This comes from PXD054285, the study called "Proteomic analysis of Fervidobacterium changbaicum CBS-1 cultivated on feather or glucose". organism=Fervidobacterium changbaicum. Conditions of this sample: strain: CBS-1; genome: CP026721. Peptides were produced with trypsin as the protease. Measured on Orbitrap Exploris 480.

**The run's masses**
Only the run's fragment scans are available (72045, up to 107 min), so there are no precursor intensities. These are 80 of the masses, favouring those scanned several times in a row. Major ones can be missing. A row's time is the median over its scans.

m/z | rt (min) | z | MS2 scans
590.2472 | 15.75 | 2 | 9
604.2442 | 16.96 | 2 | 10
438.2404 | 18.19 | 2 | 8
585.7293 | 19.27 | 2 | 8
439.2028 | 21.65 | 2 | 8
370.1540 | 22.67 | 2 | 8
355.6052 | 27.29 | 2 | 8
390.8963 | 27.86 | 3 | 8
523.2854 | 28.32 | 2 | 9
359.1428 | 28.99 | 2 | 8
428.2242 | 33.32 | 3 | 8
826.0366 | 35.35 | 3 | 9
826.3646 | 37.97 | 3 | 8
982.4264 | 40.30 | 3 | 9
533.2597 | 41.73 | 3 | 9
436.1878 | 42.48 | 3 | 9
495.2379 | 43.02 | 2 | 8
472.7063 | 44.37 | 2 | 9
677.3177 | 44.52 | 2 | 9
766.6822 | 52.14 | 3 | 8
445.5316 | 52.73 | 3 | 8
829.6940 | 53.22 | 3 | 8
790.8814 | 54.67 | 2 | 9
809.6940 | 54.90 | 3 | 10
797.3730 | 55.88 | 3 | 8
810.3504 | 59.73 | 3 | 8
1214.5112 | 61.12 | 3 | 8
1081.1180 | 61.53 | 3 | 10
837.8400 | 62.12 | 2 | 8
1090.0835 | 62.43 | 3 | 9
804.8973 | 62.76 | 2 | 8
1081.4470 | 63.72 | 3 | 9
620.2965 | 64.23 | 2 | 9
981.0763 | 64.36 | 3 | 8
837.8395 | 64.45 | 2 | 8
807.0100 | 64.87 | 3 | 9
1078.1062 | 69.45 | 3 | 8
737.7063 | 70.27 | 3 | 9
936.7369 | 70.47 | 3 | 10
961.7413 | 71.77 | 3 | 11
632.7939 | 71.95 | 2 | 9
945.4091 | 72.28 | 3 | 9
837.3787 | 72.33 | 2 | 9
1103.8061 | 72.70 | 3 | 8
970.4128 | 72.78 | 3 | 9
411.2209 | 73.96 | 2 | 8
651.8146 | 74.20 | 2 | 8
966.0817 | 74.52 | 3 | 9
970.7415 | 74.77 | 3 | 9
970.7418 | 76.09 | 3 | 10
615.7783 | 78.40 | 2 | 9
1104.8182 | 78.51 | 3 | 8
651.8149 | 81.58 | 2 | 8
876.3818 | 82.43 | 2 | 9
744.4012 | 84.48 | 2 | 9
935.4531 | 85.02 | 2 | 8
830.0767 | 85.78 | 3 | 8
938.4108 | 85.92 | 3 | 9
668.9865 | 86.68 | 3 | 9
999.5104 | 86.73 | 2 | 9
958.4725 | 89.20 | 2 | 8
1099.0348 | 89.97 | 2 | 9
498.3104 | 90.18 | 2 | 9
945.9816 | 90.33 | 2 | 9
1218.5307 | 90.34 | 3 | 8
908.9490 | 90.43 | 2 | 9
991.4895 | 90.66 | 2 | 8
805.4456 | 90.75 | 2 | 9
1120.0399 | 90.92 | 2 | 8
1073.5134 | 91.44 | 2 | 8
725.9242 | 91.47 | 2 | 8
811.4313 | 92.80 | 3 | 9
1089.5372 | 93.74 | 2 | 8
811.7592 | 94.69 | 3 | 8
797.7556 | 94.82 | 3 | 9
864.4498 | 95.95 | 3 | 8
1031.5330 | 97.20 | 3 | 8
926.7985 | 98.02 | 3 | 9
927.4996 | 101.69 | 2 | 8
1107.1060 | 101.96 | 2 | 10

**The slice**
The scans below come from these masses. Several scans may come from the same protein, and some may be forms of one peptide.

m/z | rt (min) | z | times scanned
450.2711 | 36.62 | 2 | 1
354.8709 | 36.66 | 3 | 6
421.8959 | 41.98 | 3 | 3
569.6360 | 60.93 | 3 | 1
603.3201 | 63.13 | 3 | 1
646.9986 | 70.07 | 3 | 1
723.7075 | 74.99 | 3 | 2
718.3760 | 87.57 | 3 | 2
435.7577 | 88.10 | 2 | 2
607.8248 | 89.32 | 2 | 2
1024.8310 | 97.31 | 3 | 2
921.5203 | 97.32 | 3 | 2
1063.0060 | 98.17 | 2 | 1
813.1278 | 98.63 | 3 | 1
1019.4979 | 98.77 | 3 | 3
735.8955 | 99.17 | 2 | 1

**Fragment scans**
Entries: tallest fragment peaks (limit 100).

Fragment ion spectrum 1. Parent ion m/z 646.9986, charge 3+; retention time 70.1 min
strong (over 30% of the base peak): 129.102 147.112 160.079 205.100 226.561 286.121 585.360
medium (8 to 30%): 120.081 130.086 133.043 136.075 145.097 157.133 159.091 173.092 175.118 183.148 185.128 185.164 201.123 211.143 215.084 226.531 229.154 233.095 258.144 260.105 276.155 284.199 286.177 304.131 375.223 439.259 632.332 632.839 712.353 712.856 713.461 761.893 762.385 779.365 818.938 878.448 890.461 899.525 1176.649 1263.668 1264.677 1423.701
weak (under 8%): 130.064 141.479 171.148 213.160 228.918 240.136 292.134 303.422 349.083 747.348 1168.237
Putative peptide: MTAIVC(cam)SNYWKPIVEK (firm, 99%)
Identified fragments:
129.10 → y1-H2O
130.09 → y1-NH3
133.04 → imm. C(cam)
136.08 → imm. Y
145.10 → int TA-CO
147.11 → y1
157.13 → int AI-CO
159.09 → imm. W
173.09 → int TA
183.15 → int PI-CO
185.13 → int AI
185.16 → int IV-CO
205.10 → a2
211.14 → int PI
213.16 → int IV
215.08 → b2-H2O
233.10 → b2
258.14 → y2-H2O
260.11 → int VC(cam)
276.16 → y2
286.12 → b3-H2O
286.18 → int TAI
304.13 → b3
375.22 → y3
585.36 → y5
632.33 → y10²⁺
632.84 → y10²⁺ isotope
712.35 → y11²⁺
712.86 → y11²⁺ isotope
713.46 → y6
761.89 → y12²⁺
899.53 → y7
1176.65 → y9
1263.67 → y10
1264.68 → y10 isotope
1423.70 → y11

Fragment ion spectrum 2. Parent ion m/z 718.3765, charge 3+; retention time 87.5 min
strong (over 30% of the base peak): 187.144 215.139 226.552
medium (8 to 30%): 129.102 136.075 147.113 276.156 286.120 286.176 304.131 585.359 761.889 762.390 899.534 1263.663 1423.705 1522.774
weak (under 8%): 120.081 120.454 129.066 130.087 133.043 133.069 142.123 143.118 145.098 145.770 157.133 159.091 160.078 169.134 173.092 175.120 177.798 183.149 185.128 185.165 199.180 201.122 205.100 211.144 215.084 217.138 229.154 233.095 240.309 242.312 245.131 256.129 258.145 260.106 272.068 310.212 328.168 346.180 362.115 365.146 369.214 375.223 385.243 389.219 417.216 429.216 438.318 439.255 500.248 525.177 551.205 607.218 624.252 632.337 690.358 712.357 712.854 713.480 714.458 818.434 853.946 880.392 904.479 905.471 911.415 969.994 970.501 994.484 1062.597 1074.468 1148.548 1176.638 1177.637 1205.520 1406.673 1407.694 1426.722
Compared with scan 1, this peptide measures about 214.13 Da heavier. Shared peaks include that scan's y5, y7, y9, y10, y10²⁺, y11, y11²⁺ and y12²⁺.
Putative peptide: TLMTAIVC(cam)SNYWKPIVEK (firm, 99%)
Identified fragments:
129.10 → y1-H2O
130.09 → y1-NH3
133.04 → imm. C(cam)
136.08 → imm. Y
145.10 → int TA-CO
147.11 → y1
157.13 → int AI-CO
159.09 → imm. W
173.09 → int TA
183.15 → int PI-CO
185.13 → int AI
187.14 → a2
205.10 → int MT-CO
211.14 → int PI
215.08 → int MT-H2O
215.14 → b2
217.14 → int LM-CO
233.10 → int MT
245.13 → int LM
258.15 → y2-H2O
260.11 → int VC(cam)
276.16 → y2
286.12 → int MTA-H2O
286.18 → int TAI
304.13 → int MTA
310.21 → int PIV
328.17 → b3-H2O
346.18 → b3
362.12 → int C(cam)SN
365.15 → int SNY
375.22 → y3
385.24 → int TAIV
417.22 → int LMTA
429.22 → b4-H2O
439.26 → int PIVE
500.25 → b5-H2O
525.18 → int C(cam)SNY
585.36 → y5
632.34 → y10²⁺
712.36 → y11²⁺
712.85 → y11²⁺ isotope
761.89 → y12²⁺
762.39 → y12²⁺ isotope
818.43 → y13²⁺
853.95 → y14²⁺
899.53 → y7
904.48 → y15²⁺
969.99 → y16²⁺
970.50 → y16²⁺ isotope
1062.60 → y8
1176.64 → y9
1177.64 → y9 isotope
1263.66 → y10
1406.67 → y11-NH3
1423.71 → y11
1522.77 → y12

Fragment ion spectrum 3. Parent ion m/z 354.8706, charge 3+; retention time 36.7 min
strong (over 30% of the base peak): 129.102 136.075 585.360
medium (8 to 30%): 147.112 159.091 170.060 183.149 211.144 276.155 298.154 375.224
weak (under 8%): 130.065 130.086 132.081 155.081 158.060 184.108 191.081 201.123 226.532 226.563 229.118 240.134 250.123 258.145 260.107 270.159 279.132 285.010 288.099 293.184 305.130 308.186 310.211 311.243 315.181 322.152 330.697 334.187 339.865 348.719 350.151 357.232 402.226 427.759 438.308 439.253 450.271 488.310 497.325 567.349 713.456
Compared with scan 1, this peptide measures about 876.38 Da lighter. Shared peaks include scan 1's y1, y2, y3, y5 and y6.
Putative peptide: YWKPIVEK (firm, 99%)
Identified fragments:
129.10 → y1-H2O
130.09 → y1-NH3
136.08 → imm. Y
147.11 → y1
159.09 → imm. W
183.15 → int PI-CO
201.12 → int VE-CO
211.14 → int PI
229.12 → int VE
258.15 → y2-H2O
276.16 → y2
293.18 → y5²⁺
310.21 → int PIV
315.18 → int WK
322.15 → a2
348.72 → y6-NH3²⁺
350.15 → b2
357.23 → y6²⁺
375.22 → y3
438.31 → int KPIV
439.25 → int PIVE
450.27 → y7²⁺
488.31 → y4
567.35 → y5-H2O
585.36 → y5
713.46 → y6

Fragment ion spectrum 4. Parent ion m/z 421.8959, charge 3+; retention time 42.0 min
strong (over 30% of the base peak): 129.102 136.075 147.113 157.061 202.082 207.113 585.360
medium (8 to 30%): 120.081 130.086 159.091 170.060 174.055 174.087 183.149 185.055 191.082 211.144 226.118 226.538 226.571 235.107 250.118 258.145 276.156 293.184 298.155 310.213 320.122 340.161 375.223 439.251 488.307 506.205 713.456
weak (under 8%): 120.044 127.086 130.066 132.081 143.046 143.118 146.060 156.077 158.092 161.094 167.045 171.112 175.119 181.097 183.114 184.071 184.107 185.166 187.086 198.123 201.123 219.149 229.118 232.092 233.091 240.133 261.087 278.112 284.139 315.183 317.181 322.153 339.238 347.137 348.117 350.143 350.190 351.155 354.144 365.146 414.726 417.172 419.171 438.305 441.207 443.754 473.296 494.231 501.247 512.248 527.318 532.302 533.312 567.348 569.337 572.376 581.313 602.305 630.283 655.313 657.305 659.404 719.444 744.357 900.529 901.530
Against scan 3, the neutral mass is about 201.08 Da heavier. Recurring here: scan 3's y1, y2, y3, y4, y5, y5²⁺ and y6.
Putative peptide: SNYWKPIVEK (firm, 99%)
Identified fragments:
129.10 → y1-H2O
130.07 → y2-NH3²⁺
130.09 → y1-NH3
136.08 → imm. Y
147.11 → y1
159.09 → imm. W
174.09 → a2
184.07 → b2-H2O
185.06 → b2-NH3
202.08 → b2
258.15 → y2-H2O
276.16 → y2
293.18 → y5²⁺
310.21 → int PIV
339.24 → int KPI
340.16 → b5²⁺
347.14 → b3-H2O
348.12 → b3-NH3
365.15 → b3
375.22 → y3
438.31 → int KPIV
488.31 → y4
567.35 → y5-H2O
585.36 → y5
713.46 → y6

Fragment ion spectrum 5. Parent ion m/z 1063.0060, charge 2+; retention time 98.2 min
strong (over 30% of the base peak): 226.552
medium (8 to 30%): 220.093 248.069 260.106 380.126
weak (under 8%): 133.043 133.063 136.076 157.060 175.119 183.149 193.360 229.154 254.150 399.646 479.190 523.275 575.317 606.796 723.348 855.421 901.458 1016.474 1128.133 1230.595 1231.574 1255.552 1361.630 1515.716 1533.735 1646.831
Putative peptide: KTMTIYYDTLMTAIVC(cam)SN (firm, 99%)
Identified fragments:
133.04 → imm. C(cam)
133.06 → y1
136.08 → imm. Y
220.09 → y2
380.13 → y3
479.19 → y4
575.32 → b5
606.80 → b10-H2O²⁺
723.35 → b12-NH3²⁺
901.46 → b7
1016.47 → b8
1230.60 → b10
1361.63 → b11
1515.72 → b13-H2O
1533.74 → b13
1646.83 → b14

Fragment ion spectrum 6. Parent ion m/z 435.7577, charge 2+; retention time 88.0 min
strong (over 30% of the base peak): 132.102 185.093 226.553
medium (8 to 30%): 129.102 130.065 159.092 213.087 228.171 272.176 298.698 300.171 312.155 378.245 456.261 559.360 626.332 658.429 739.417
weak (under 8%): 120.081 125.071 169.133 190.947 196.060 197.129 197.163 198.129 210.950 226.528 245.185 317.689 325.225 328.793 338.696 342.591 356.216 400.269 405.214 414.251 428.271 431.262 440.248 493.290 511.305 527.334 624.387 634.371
Putative peptide: DPVKWLL (firm, 99%)
Identified fragments:
132.10 → y1
159.09 → imm. W
169.13 → int PV-CO
185.09 → a2
197.13 → int PV
213.09 → b2
228.17 → int VK
245.19 → y2
272.18 → int WL-CO
300.17 → int WL
312.16 → b3
325.23 → int PVK
378.25 → y6²⁺
414.25 → int VKW
431.26 → y3
440.25 → b4
511.31 → int PVKW
527.33 → int VKWL
559.36 → y4
624.39 → int PVKWL
626.33 → b5
658.43 → y5
739.42 → b6

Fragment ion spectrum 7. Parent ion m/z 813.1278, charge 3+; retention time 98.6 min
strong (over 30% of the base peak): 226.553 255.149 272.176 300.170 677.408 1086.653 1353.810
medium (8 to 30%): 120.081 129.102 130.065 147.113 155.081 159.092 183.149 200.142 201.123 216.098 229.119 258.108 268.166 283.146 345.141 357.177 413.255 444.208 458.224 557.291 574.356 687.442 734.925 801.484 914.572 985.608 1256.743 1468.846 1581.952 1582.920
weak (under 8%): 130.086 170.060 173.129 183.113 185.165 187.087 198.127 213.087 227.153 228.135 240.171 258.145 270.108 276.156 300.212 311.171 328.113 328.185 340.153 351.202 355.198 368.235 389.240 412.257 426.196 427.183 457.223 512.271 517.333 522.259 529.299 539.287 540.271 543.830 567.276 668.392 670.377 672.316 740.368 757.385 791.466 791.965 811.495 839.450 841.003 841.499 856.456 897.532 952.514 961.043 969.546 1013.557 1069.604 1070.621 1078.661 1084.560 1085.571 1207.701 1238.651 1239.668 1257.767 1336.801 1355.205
Putative peptide: WLLSQEVIDPGITALNLGKIEK (firm, 99%)
Identified fragments:
129.10 → y1-H2O
130.09 → y1-NH3
147.11 → y1
155.08 → int PG
159.09 → imm. W
173.13 → int LS-CO
183.11 → int LS-H2O
201.12 → int LS
213.09 → int DP
216.10 → int SQ
228.14 → int LN
229.12 → int EV
258.11 → int QE
258.15 → y2-H2O
268.17 → int PGI
270.11 → int DPG
272.18 → a2
276.16 → y2
300.17 → b2
328.19 → int VID
345.14 → int SQE
357.18 → int QEV
389.24 → y3
412.26 → int ALNL
413.26 → b3
444.21 → int SQEV
458.22 → int LSQE
517.33 → y4
543.83 → y10²⁺
574.36 → y5
668.39 → y13-H2O²⁺
677.41 → y13²⁺
687.44 → y6
734.93 → y14²⁺
740.37 → b6-NH3
757.39 → b6
791.47 → y15²⁺
791.97 → y15²⁺ isotope
801.48 → y7
841.00 → y16²⁺
841.50 → y16²⁺ isotope
856.46 → b7
897.53 → y8-NH3
914.57 → y8
952.51 → b8-NH3
961.04 → y18-NH3²⁺
969.55 → b8
985.61 → y9
1069.60 → y20²⁺
1084.56 → b9
1085.57 → b9 isotope
1086.65 → y10
1238.65 → b11
1256.74 → y12
1336.80 → y13-NH3
1353.81 → y13
1468.85 → y14

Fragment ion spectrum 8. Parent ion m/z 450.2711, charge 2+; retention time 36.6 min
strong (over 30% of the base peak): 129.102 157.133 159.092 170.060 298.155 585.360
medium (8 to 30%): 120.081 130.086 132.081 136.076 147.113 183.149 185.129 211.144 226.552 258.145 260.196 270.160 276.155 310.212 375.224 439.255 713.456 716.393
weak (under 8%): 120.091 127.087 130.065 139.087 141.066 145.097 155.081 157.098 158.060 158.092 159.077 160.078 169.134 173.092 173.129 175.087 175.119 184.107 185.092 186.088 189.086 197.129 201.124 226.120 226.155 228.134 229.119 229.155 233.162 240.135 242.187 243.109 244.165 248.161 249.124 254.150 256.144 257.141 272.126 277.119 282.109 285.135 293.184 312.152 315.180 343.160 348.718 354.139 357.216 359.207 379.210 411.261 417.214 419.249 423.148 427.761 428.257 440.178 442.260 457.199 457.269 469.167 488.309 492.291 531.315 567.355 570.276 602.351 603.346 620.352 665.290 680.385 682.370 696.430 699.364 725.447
Against scan 3, the neutral mass is about 163.06 Da lighter. Shared peaks include scan 3's y1, y2, y3, y4, y5, y5²⁺ and y6.
Putative peptide: WKPIVEK (firm, 99%)
Identified fragments:
129.10 → y1-H2O
130.09 → y1-NH3
147.11 → y1
159.09 → imm. W
258.15 → y2-H2O
276.16 → y2
293.18 → y5²⁺
298.16 → b2-NH3
310.21 → int PIV
315.18 → b2
348.72 → y6-NH3²⁺
357.22 → y3-H2O
375.22 → y3
439.26 → int PIVE
488.31 → y4
567.36 → y5-H2O
585.36 → y5
696.43 → y6-NH3
713.46 → y6

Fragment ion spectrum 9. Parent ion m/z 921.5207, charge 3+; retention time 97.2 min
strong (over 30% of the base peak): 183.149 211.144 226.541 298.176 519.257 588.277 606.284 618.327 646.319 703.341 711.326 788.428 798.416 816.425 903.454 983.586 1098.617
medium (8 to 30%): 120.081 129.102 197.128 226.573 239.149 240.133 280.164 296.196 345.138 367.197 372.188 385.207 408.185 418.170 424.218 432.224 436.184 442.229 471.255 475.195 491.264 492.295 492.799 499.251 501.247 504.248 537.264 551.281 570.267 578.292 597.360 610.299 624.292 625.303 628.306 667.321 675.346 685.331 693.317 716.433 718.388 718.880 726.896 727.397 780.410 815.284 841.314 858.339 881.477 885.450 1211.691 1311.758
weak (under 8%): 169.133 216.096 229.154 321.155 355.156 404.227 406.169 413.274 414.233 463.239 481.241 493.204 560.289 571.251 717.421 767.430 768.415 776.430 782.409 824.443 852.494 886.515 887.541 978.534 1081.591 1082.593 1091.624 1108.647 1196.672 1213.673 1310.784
Putative peptide: QKDPVKWLLSQEVIDPGITALNLGK (good, 90%)
Identified fragments:
120.08 → b2-H2O²⁺
129.10 → y1-H2O
239.15 → b2-H2O
240.13 → b2-NH3
355.16 → b3-NH3
372.19 → b3
414.23 → y4-NH3
492.30 → y10²⁺
492.80 → y10²⁺ isotope
551.28 → b5-NH3
716.43 → y7
718.39 → b12-NH3²⁺
726.90 → b12²⁺
727.40 → b12²⁺ isotope
767.43 → b13-H2O²⁺
776.43 → b13²⁺
881.48 → b15-H2O²⁺
978.53 → b8-NH3
983.59 → y10
1081.59 → y11-NH3
1082.59 → y11-NH3 isotope
1091.62 → b9-NH3
1098.62 → y11
1108.65 → b9
1211.69 → y12
1310.78 → y13

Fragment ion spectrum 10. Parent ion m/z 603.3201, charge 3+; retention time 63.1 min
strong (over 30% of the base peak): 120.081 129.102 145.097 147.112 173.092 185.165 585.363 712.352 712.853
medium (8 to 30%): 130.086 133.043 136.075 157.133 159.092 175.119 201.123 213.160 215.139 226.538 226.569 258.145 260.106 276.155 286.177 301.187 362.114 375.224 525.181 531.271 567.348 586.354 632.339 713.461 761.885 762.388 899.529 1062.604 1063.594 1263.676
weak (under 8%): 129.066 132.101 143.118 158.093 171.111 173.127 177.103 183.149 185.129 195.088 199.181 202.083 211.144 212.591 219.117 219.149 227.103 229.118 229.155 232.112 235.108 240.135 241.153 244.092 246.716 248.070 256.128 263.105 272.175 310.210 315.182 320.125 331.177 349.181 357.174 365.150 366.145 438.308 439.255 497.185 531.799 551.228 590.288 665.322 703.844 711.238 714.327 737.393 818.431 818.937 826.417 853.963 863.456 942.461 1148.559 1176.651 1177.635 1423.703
Compared with scan 1, the neutral mass is about 131.04 Da lighter. Recurring here: that scan's y6, y7, y9, y10, y10²⁺, y11, y11²⁺ and y12²⁺. Shifted by that mass: that scan's b3 to 173.09 (b2 here).
Putative peptide: TAIVC(cam)SNYWKPIVEK (firm, 99%)
Identified fragments:
129.10 → y1-H2O
130.09 → y1-NH3
133.04 → imm. C(cam)
136.08 → imm. Y
145.10 → a2
147.11 → y1
157.13 → int AI-CO
159.09 → imm. W
173.09 → b2
183.15 → int PI-CO
185.13 → int AI
185.17 → int IV-CO
201.12 → int VE-CO
202.08 → int SN
211.14 → int PI
213.16 → int IV
229.12 → int VE
232.11 → int VC(cam)-CO
248.07 → int C(cam)S
258.15 → y2-H2O
260.11 → int VC(cam)
276.16 → y2
286.18 → b3
310.21 → int PIV
315.18 → int WK
362.11 → int C(cam)SN
375.22 → y3
438.31 → int KPIV
439.26 → int PIVE
531.80 → y8²⁺
551.23 → int SNYW
567.35 → y5-H2O
585.36 → y5
632.34 → y10²⁺
703.84 → y11-NH3²⁺
712.35 → y11²⁺
712.85 → y11²⁺ isotope
713.46 → y6
761.89 → y12²⁺
762.39 → y12²⁺ isotope
818.43 → y13²⁺
818.94 → y13²⁺ isotope
853.96 → y14²⁺
899.53 → y7
1062.60 → y8
1176.65 → y9
1263.68 → y10
1423.70 → y11

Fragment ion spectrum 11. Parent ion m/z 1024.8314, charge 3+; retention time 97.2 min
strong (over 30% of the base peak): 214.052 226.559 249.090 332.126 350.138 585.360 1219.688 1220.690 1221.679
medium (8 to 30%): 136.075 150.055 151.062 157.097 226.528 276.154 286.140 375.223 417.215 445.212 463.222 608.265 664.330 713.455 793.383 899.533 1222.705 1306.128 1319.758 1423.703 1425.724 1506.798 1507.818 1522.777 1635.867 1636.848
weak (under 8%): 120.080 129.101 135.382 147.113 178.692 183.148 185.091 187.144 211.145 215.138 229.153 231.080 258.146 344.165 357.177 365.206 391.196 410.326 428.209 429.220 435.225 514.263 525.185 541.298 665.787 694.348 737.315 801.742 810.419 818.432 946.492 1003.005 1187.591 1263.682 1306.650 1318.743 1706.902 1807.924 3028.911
Against scan 2, the neutral mass is about 919.36 Da heavier. The peaks in common include that scan's y2, y3, y5, y7, y10, y11, y12 and y13²⁺.
Putative peptide: TM(ox)TIYYDTLM(ox)TAIVC(cam)SNYWKPIVEK (firm, 99%)
Identified fragments:
129.10 → y1-H2O
136.08 → imm. Y
147.11 → y1
185.09 → b2-CH4SO
231.08 → b2-H2O
249.09 → b2
258.15 → y2-H2O
276.15 → y2
286.14 → b3-CH4SO
332.13 → b3-H2O
350.14 → b3
375.22 → y3
435.23 → a4
445.21 → b4-H2O
463.22 → b4
585.36 → y5
713.46 → y6
818.43 → y13²⁺
899.53 → y7
1263.68 → y10
1423.70 → y11
1522.78 → y12
1635.87 → y13
1706.90 → y14

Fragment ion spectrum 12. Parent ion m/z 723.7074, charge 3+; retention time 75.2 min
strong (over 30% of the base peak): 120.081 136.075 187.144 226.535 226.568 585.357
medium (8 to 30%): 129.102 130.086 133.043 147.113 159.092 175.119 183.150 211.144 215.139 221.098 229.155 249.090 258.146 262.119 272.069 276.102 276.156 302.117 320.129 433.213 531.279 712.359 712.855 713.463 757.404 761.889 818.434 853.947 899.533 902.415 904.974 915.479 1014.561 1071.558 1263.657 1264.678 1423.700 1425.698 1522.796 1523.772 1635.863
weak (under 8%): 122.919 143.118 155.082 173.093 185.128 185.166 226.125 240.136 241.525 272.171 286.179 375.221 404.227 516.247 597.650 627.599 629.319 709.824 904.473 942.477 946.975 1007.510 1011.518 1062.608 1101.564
Against scan 2, this peptide measures about 15.99 Da heavier. Shared peaks include scan 2's y10, y11, y11²⁺, y12, y12²⁺, y13²⁺, y14²⁺ and y15²⁺.
Putative peptide: TLM(ox)TAIVC(cam)SNYWKPIVEK (firm, 99%)
Identified fragments:
129.10 → y1-H2O
130.09 → y1-NH3
133.04 → imm. C(cam)
136.08 → imm. Y
147.11 → y1
159.09 → imm. W
187.14 → a2
215.14 → b2
258.15 → y2-H2O
276.16 → y2
302.12 → int M(ox)TA-H2O
320.13 → int M(ox)TA
375.22 → y3
433.21 → int LM(ox)TA
516.25 → b5-H2O
585.36 → y5
712.36 → y11²⁺
712.86 → y11²⁺ isotope
713.46 → y6
761.89 → y12²⁺
818.43 → y13²⁺
853.95 → y14²⁺
899.53 → y7
904.47 → y15²⁺
904.97 → y15²⁺ isotope
1062.61 → y8
1263.66 → y10
1423.70 → y11
1522.80 → y12
1635.86 → y13

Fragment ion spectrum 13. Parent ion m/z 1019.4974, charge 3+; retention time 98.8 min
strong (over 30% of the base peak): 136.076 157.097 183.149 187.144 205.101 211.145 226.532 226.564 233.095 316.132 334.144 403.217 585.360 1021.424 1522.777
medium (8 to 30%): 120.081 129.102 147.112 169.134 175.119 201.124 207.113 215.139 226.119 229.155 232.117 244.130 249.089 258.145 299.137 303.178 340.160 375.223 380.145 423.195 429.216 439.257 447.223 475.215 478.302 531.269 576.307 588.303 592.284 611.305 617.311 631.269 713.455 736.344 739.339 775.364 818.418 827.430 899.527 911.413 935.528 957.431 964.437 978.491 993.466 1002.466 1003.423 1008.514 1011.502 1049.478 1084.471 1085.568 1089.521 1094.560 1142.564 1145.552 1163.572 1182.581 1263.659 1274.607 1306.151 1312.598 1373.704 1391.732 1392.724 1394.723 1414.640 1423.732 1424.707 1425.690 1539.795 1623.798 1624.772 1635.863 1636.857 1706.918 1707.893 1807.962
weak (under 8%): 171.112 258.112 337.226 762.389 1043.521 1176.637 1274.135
Relative to scan 11, this peptide measures about 16.00 Da lighter. The peaks in common include scan 11's y6, y7, y10, y11, y12, y13, y13²⁺ and y14. Moved by the same mass: scan 11's b2 to 233.10, b3 to 334.14, b4 to 447.22.
Putative peptide: TMTIYYDTLM(ox)TAIVC(cam)SNYWKPIVEK (firm, 99%)
Identified fragments:
129.10 → y1-H2O
136.08 → imm. Y
147.11 → y1
205.10 → a2
233.10 → b2
258.15 → y2-H2O
316.13 → b3-H2O
334.14 → b3
375.22 → y3
380.15 → int YDT
429.22 → b4-H2O
439.26 → int PIVE
447.22 → b4
585.36 → y5
592.28 → b5-H2O
713.46 → y6
818.42 → y13²⁺
899.53 → y7
1142.56 → y19²⁺
1176.64 → y9
1263.66 → y10
1423.73 → y11
1522.78 → y12
1635.86 → y13
1636.86 → y13 isotope
1706.92 → y14
1807.96 → y15

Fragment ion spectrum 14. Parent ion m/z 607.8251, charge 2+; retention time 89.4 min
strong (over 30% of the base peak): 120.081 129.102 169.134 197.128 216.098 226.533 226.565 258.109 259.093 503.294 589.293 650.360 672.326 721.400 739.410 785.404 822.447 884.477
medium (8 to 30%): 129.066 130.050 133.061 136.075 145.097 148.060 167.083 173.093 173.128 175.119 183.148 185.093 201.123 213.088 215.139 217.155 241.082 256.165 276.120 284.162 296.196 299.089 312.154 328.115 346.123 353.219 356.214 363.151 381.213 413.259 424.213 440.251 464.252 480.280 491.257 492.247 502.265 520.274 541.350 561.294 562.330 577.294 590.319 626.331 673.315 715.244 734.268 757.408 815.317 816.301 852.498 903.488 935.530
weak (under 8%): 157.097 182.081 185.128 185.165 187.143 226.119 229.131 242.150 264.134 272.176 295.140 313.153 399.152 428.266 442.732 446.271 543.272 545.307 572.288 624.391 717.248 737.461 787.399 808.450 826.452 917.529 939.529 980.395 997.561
Against scan 6, the neutral mass is about 344.13 Da heavier. Recurring here: that scan's b2, b3, b4, b5 and b6. Shifted by that mass: that scan's y4 to 903.49 (y7 here).
Putative peptide: DPVKWLLSQE (firm, 99%)
Identified fragments:
130.05 → y1-H2O
148.06 → y1
185.09 → a2
213.09 → b2
258.11 → y2-H2O
259.09 → y2-NH3
276.12 → y2
284.16 → a3
312.15 → b3
346.12 → y3-NH3
363.15 → y3
428.27 → int KWL
440.25 → b4
541.35 → int KWLL
572.29 → y5-NH3
624.39 → int PVKWL
626.33 → b5
721.40 → b6-H2O
739.41 → b6
852.50 → b7
903.49 → y7
939.53 → b8

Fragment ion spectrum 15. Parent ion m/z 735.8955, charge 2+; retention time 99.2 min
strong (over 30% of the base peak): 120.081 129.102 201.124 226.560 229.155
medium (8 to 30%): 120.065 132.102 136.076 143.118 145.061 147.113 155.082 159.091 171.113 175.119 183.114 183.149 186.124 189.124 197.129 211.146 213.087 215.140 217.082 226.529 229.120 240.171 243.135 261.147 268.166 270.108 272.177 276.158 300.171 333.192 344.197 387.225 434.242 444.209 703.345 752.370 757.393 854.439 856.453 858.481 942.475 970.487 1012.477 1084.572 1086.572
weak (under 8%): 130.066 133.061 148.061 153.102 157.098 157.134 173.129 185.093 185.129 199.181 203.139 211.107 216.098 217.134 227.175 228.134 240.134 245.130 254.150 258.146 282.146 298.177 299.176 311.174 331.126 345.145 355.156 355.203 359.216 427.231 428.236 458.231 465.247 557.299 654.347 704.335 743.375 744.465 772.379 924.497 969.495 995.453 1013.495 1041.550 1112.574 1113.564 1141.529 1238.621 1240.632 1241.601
Compared with scan 7, the neutral mass is about 966.59 Da lighter. Shared peaks include that scan's b2, b6, b7 and b9. Moved by the same mass: scan 7's y10 to 120.07 (y1 here), y13 to 387.23 (y4 here).
Putative peptide: WLLSQEVIDPGIT (fair, 75%)
Identified fragments:
120.07 → y1
159.09 → imm. W
215.14 → y2-H2O
272.18 → a2
300.17 → b2
387.23 → y4
757.39 → b6
856.45 → b7
1084.57 → b9

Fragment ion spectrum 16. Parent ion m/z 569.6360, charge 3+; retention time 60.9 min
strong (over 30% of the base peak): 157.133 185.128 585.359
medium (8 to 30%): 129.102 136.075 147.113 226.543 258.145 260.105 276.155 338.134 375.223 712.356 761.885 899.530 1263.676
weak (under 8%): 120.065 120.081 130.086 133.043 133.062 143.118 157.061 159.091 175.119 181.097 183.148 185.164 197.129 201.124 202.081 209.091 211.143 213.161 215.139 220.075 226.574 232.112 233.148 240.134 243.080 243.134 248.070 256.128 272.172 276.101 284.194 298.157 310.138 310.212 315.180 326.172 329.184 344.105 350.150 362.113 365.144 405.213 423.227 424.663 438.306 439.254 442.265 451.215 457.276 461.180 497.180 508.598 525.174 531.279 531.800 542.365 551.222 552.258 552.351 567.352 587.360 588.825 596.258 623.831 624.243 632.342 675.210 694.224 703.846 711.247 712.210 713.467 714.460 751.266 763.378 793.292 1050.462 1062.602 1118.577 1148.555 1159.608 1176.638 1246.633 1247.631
Against scan 10, the neutral mass is about 101.05 Da lighter. Recurring here: scan 10's y7, y8, y8²⁺, y9, y10, y10²⁺, y11²⁺ and y12²⁺. Moved by the same mass: that scan's b3 to 185.13 (b2 here).
Putative peptide: AIVC(cam)SNYWKPIVEK (firm, 99%)
Identified fragments:
129.10 → y1-H2O
130.09 → y1-NH3
133.04 → imm. C(cam)
136.08 → imm. Y
147.11 → y1
157.13 → a2
159.09 → imm. W
183.15 → int PI-CO
185.13 → b2
185.16 → int IV-CO
202.08 → int SN
211.14 → int PI
213.16 → int IV
220.08 → int C(cam)S-CO
232.11 → int VC(cam)-CO
248.07 → int C(cam)S
258.15 → y2-H2O
260.11 → int VC(cam)
276.16 → y2
284.19 → b3
310.21 → int PIV
315.18 → int WK
344.11 → int C(cam)SN-H2O
350.15 → int YW
362.11 → int C(cam)SN
365.14 → int SNY
375.22 → y3
438.31 → int KPIV
439.25 → int PIVE
461.18 → int VC(cam)SN
525.17 → int C(cam)SNY
531.80 → y8²⁺
551.22 → int SNYW
567.35 → y5-H2O
585.36 → y5
588.83 → y9²⁺
623.83 → y10-NH3²⁺
632.34 → y10²⁺
703.85 → y11-NH3²⁺
712.36 → y11²⁺
713.47 → y6
761.89 → y12²⁺
899.53 → y7
1062.60 → y8
1159.61 → y9-NH3
1176.64 → y9
1246.63 → y10-NH3
1247.63 → y10-NH3 isotope
1263.68 → y10

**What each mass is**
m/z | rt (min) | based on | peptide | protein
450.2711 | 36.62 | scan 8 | WKPIVEK | ABC transporter substrate-binding protein (A0ABX5QRL8)
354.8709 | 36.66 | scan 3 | YWKPIVEK | ABC transporter substrate-binding protein (A0ABX5QRL8)
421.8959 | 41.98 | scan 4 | SNYWKPIVEK | ABC transporter substrate-binding protein (A0ABX5QRL8)
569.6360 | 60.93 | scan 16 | AIVC(cam)SNYWKPIVEK | ABC transporter substrate-binding protein (A0ABX5QRL8)
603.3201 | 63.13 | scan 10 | TAIVC(cam)SNYWKPIVEK | ABC transporter substrate-binding protein (A0ABX5QRL8)
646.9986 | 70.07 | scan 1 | MTAIVC(cam)SNYWKPIVEK | ABC transporter substrate-binding protein (A0ABX5QRL8)
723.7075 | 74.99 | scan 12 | TLM(ox)TAIVC(cam)SNYWKPIVEK | ABC transporter substrate-binding protein (A0ABX5QRL8)
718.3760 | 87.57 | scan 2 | TLMTAIVC(cam)SNYWKPIVEK | ABC transporter substrate-binding protein (A0ABX5QRL8)
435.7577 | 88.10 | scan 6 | DPVKWLL | ABC transporter substrate-binding protein (A0ABX5QRL8)
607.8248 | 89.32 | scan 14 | DPVKWLLSQE | ABC transporter substrate-binding protein (A0ABX5QRL8)
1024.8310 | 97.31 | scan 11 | TM(ox)TIYYDTLM(ox)TAIVC(cam)SNYWKPIVEK | ABC transporter substrate-binding protein (A0ABX5QRL8)
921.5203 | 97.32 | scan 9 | QKDPVKWLLSQEVIDPGITALNLGK | ABC transporter substrate-binding protein (A0ABX5QRL8)
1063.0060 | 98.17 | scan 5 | KTMTIYYDTLMTAIVC(cam)SN | ABC transporter substrate-binding protein (A0ABX5QRL8)
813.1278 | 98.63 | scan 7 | WLLSQEVIDPGITALNLGKIEK | ABC transporter substrate-binding protein (A0ABX5QRL8)
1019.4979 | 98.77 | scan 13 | TMTIYYDTLM(ox)TAIVC(cam)SNYWKPIVEK | ABC transporter substrate-binding protein (A0ABX5QRL8)
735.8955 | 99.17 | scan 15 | WLLSQEVIDPGIT (uncertain) | ABC transporter substrate-binding protein (A0ABX5QRL8), if the peptide is right

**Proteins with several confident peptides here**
- Scans 1, 2, 3, 4, 5, 6, 7, 8, 9, 10, 11, 12, 13, 14 and 16: 13 peptides of ABC transporter substrate-binding protein (CBS1_04840, A0ABX5QRL8). These scans cover residues 149-174 and 178-205 of its 604 residues. Scan 15 may belong here too.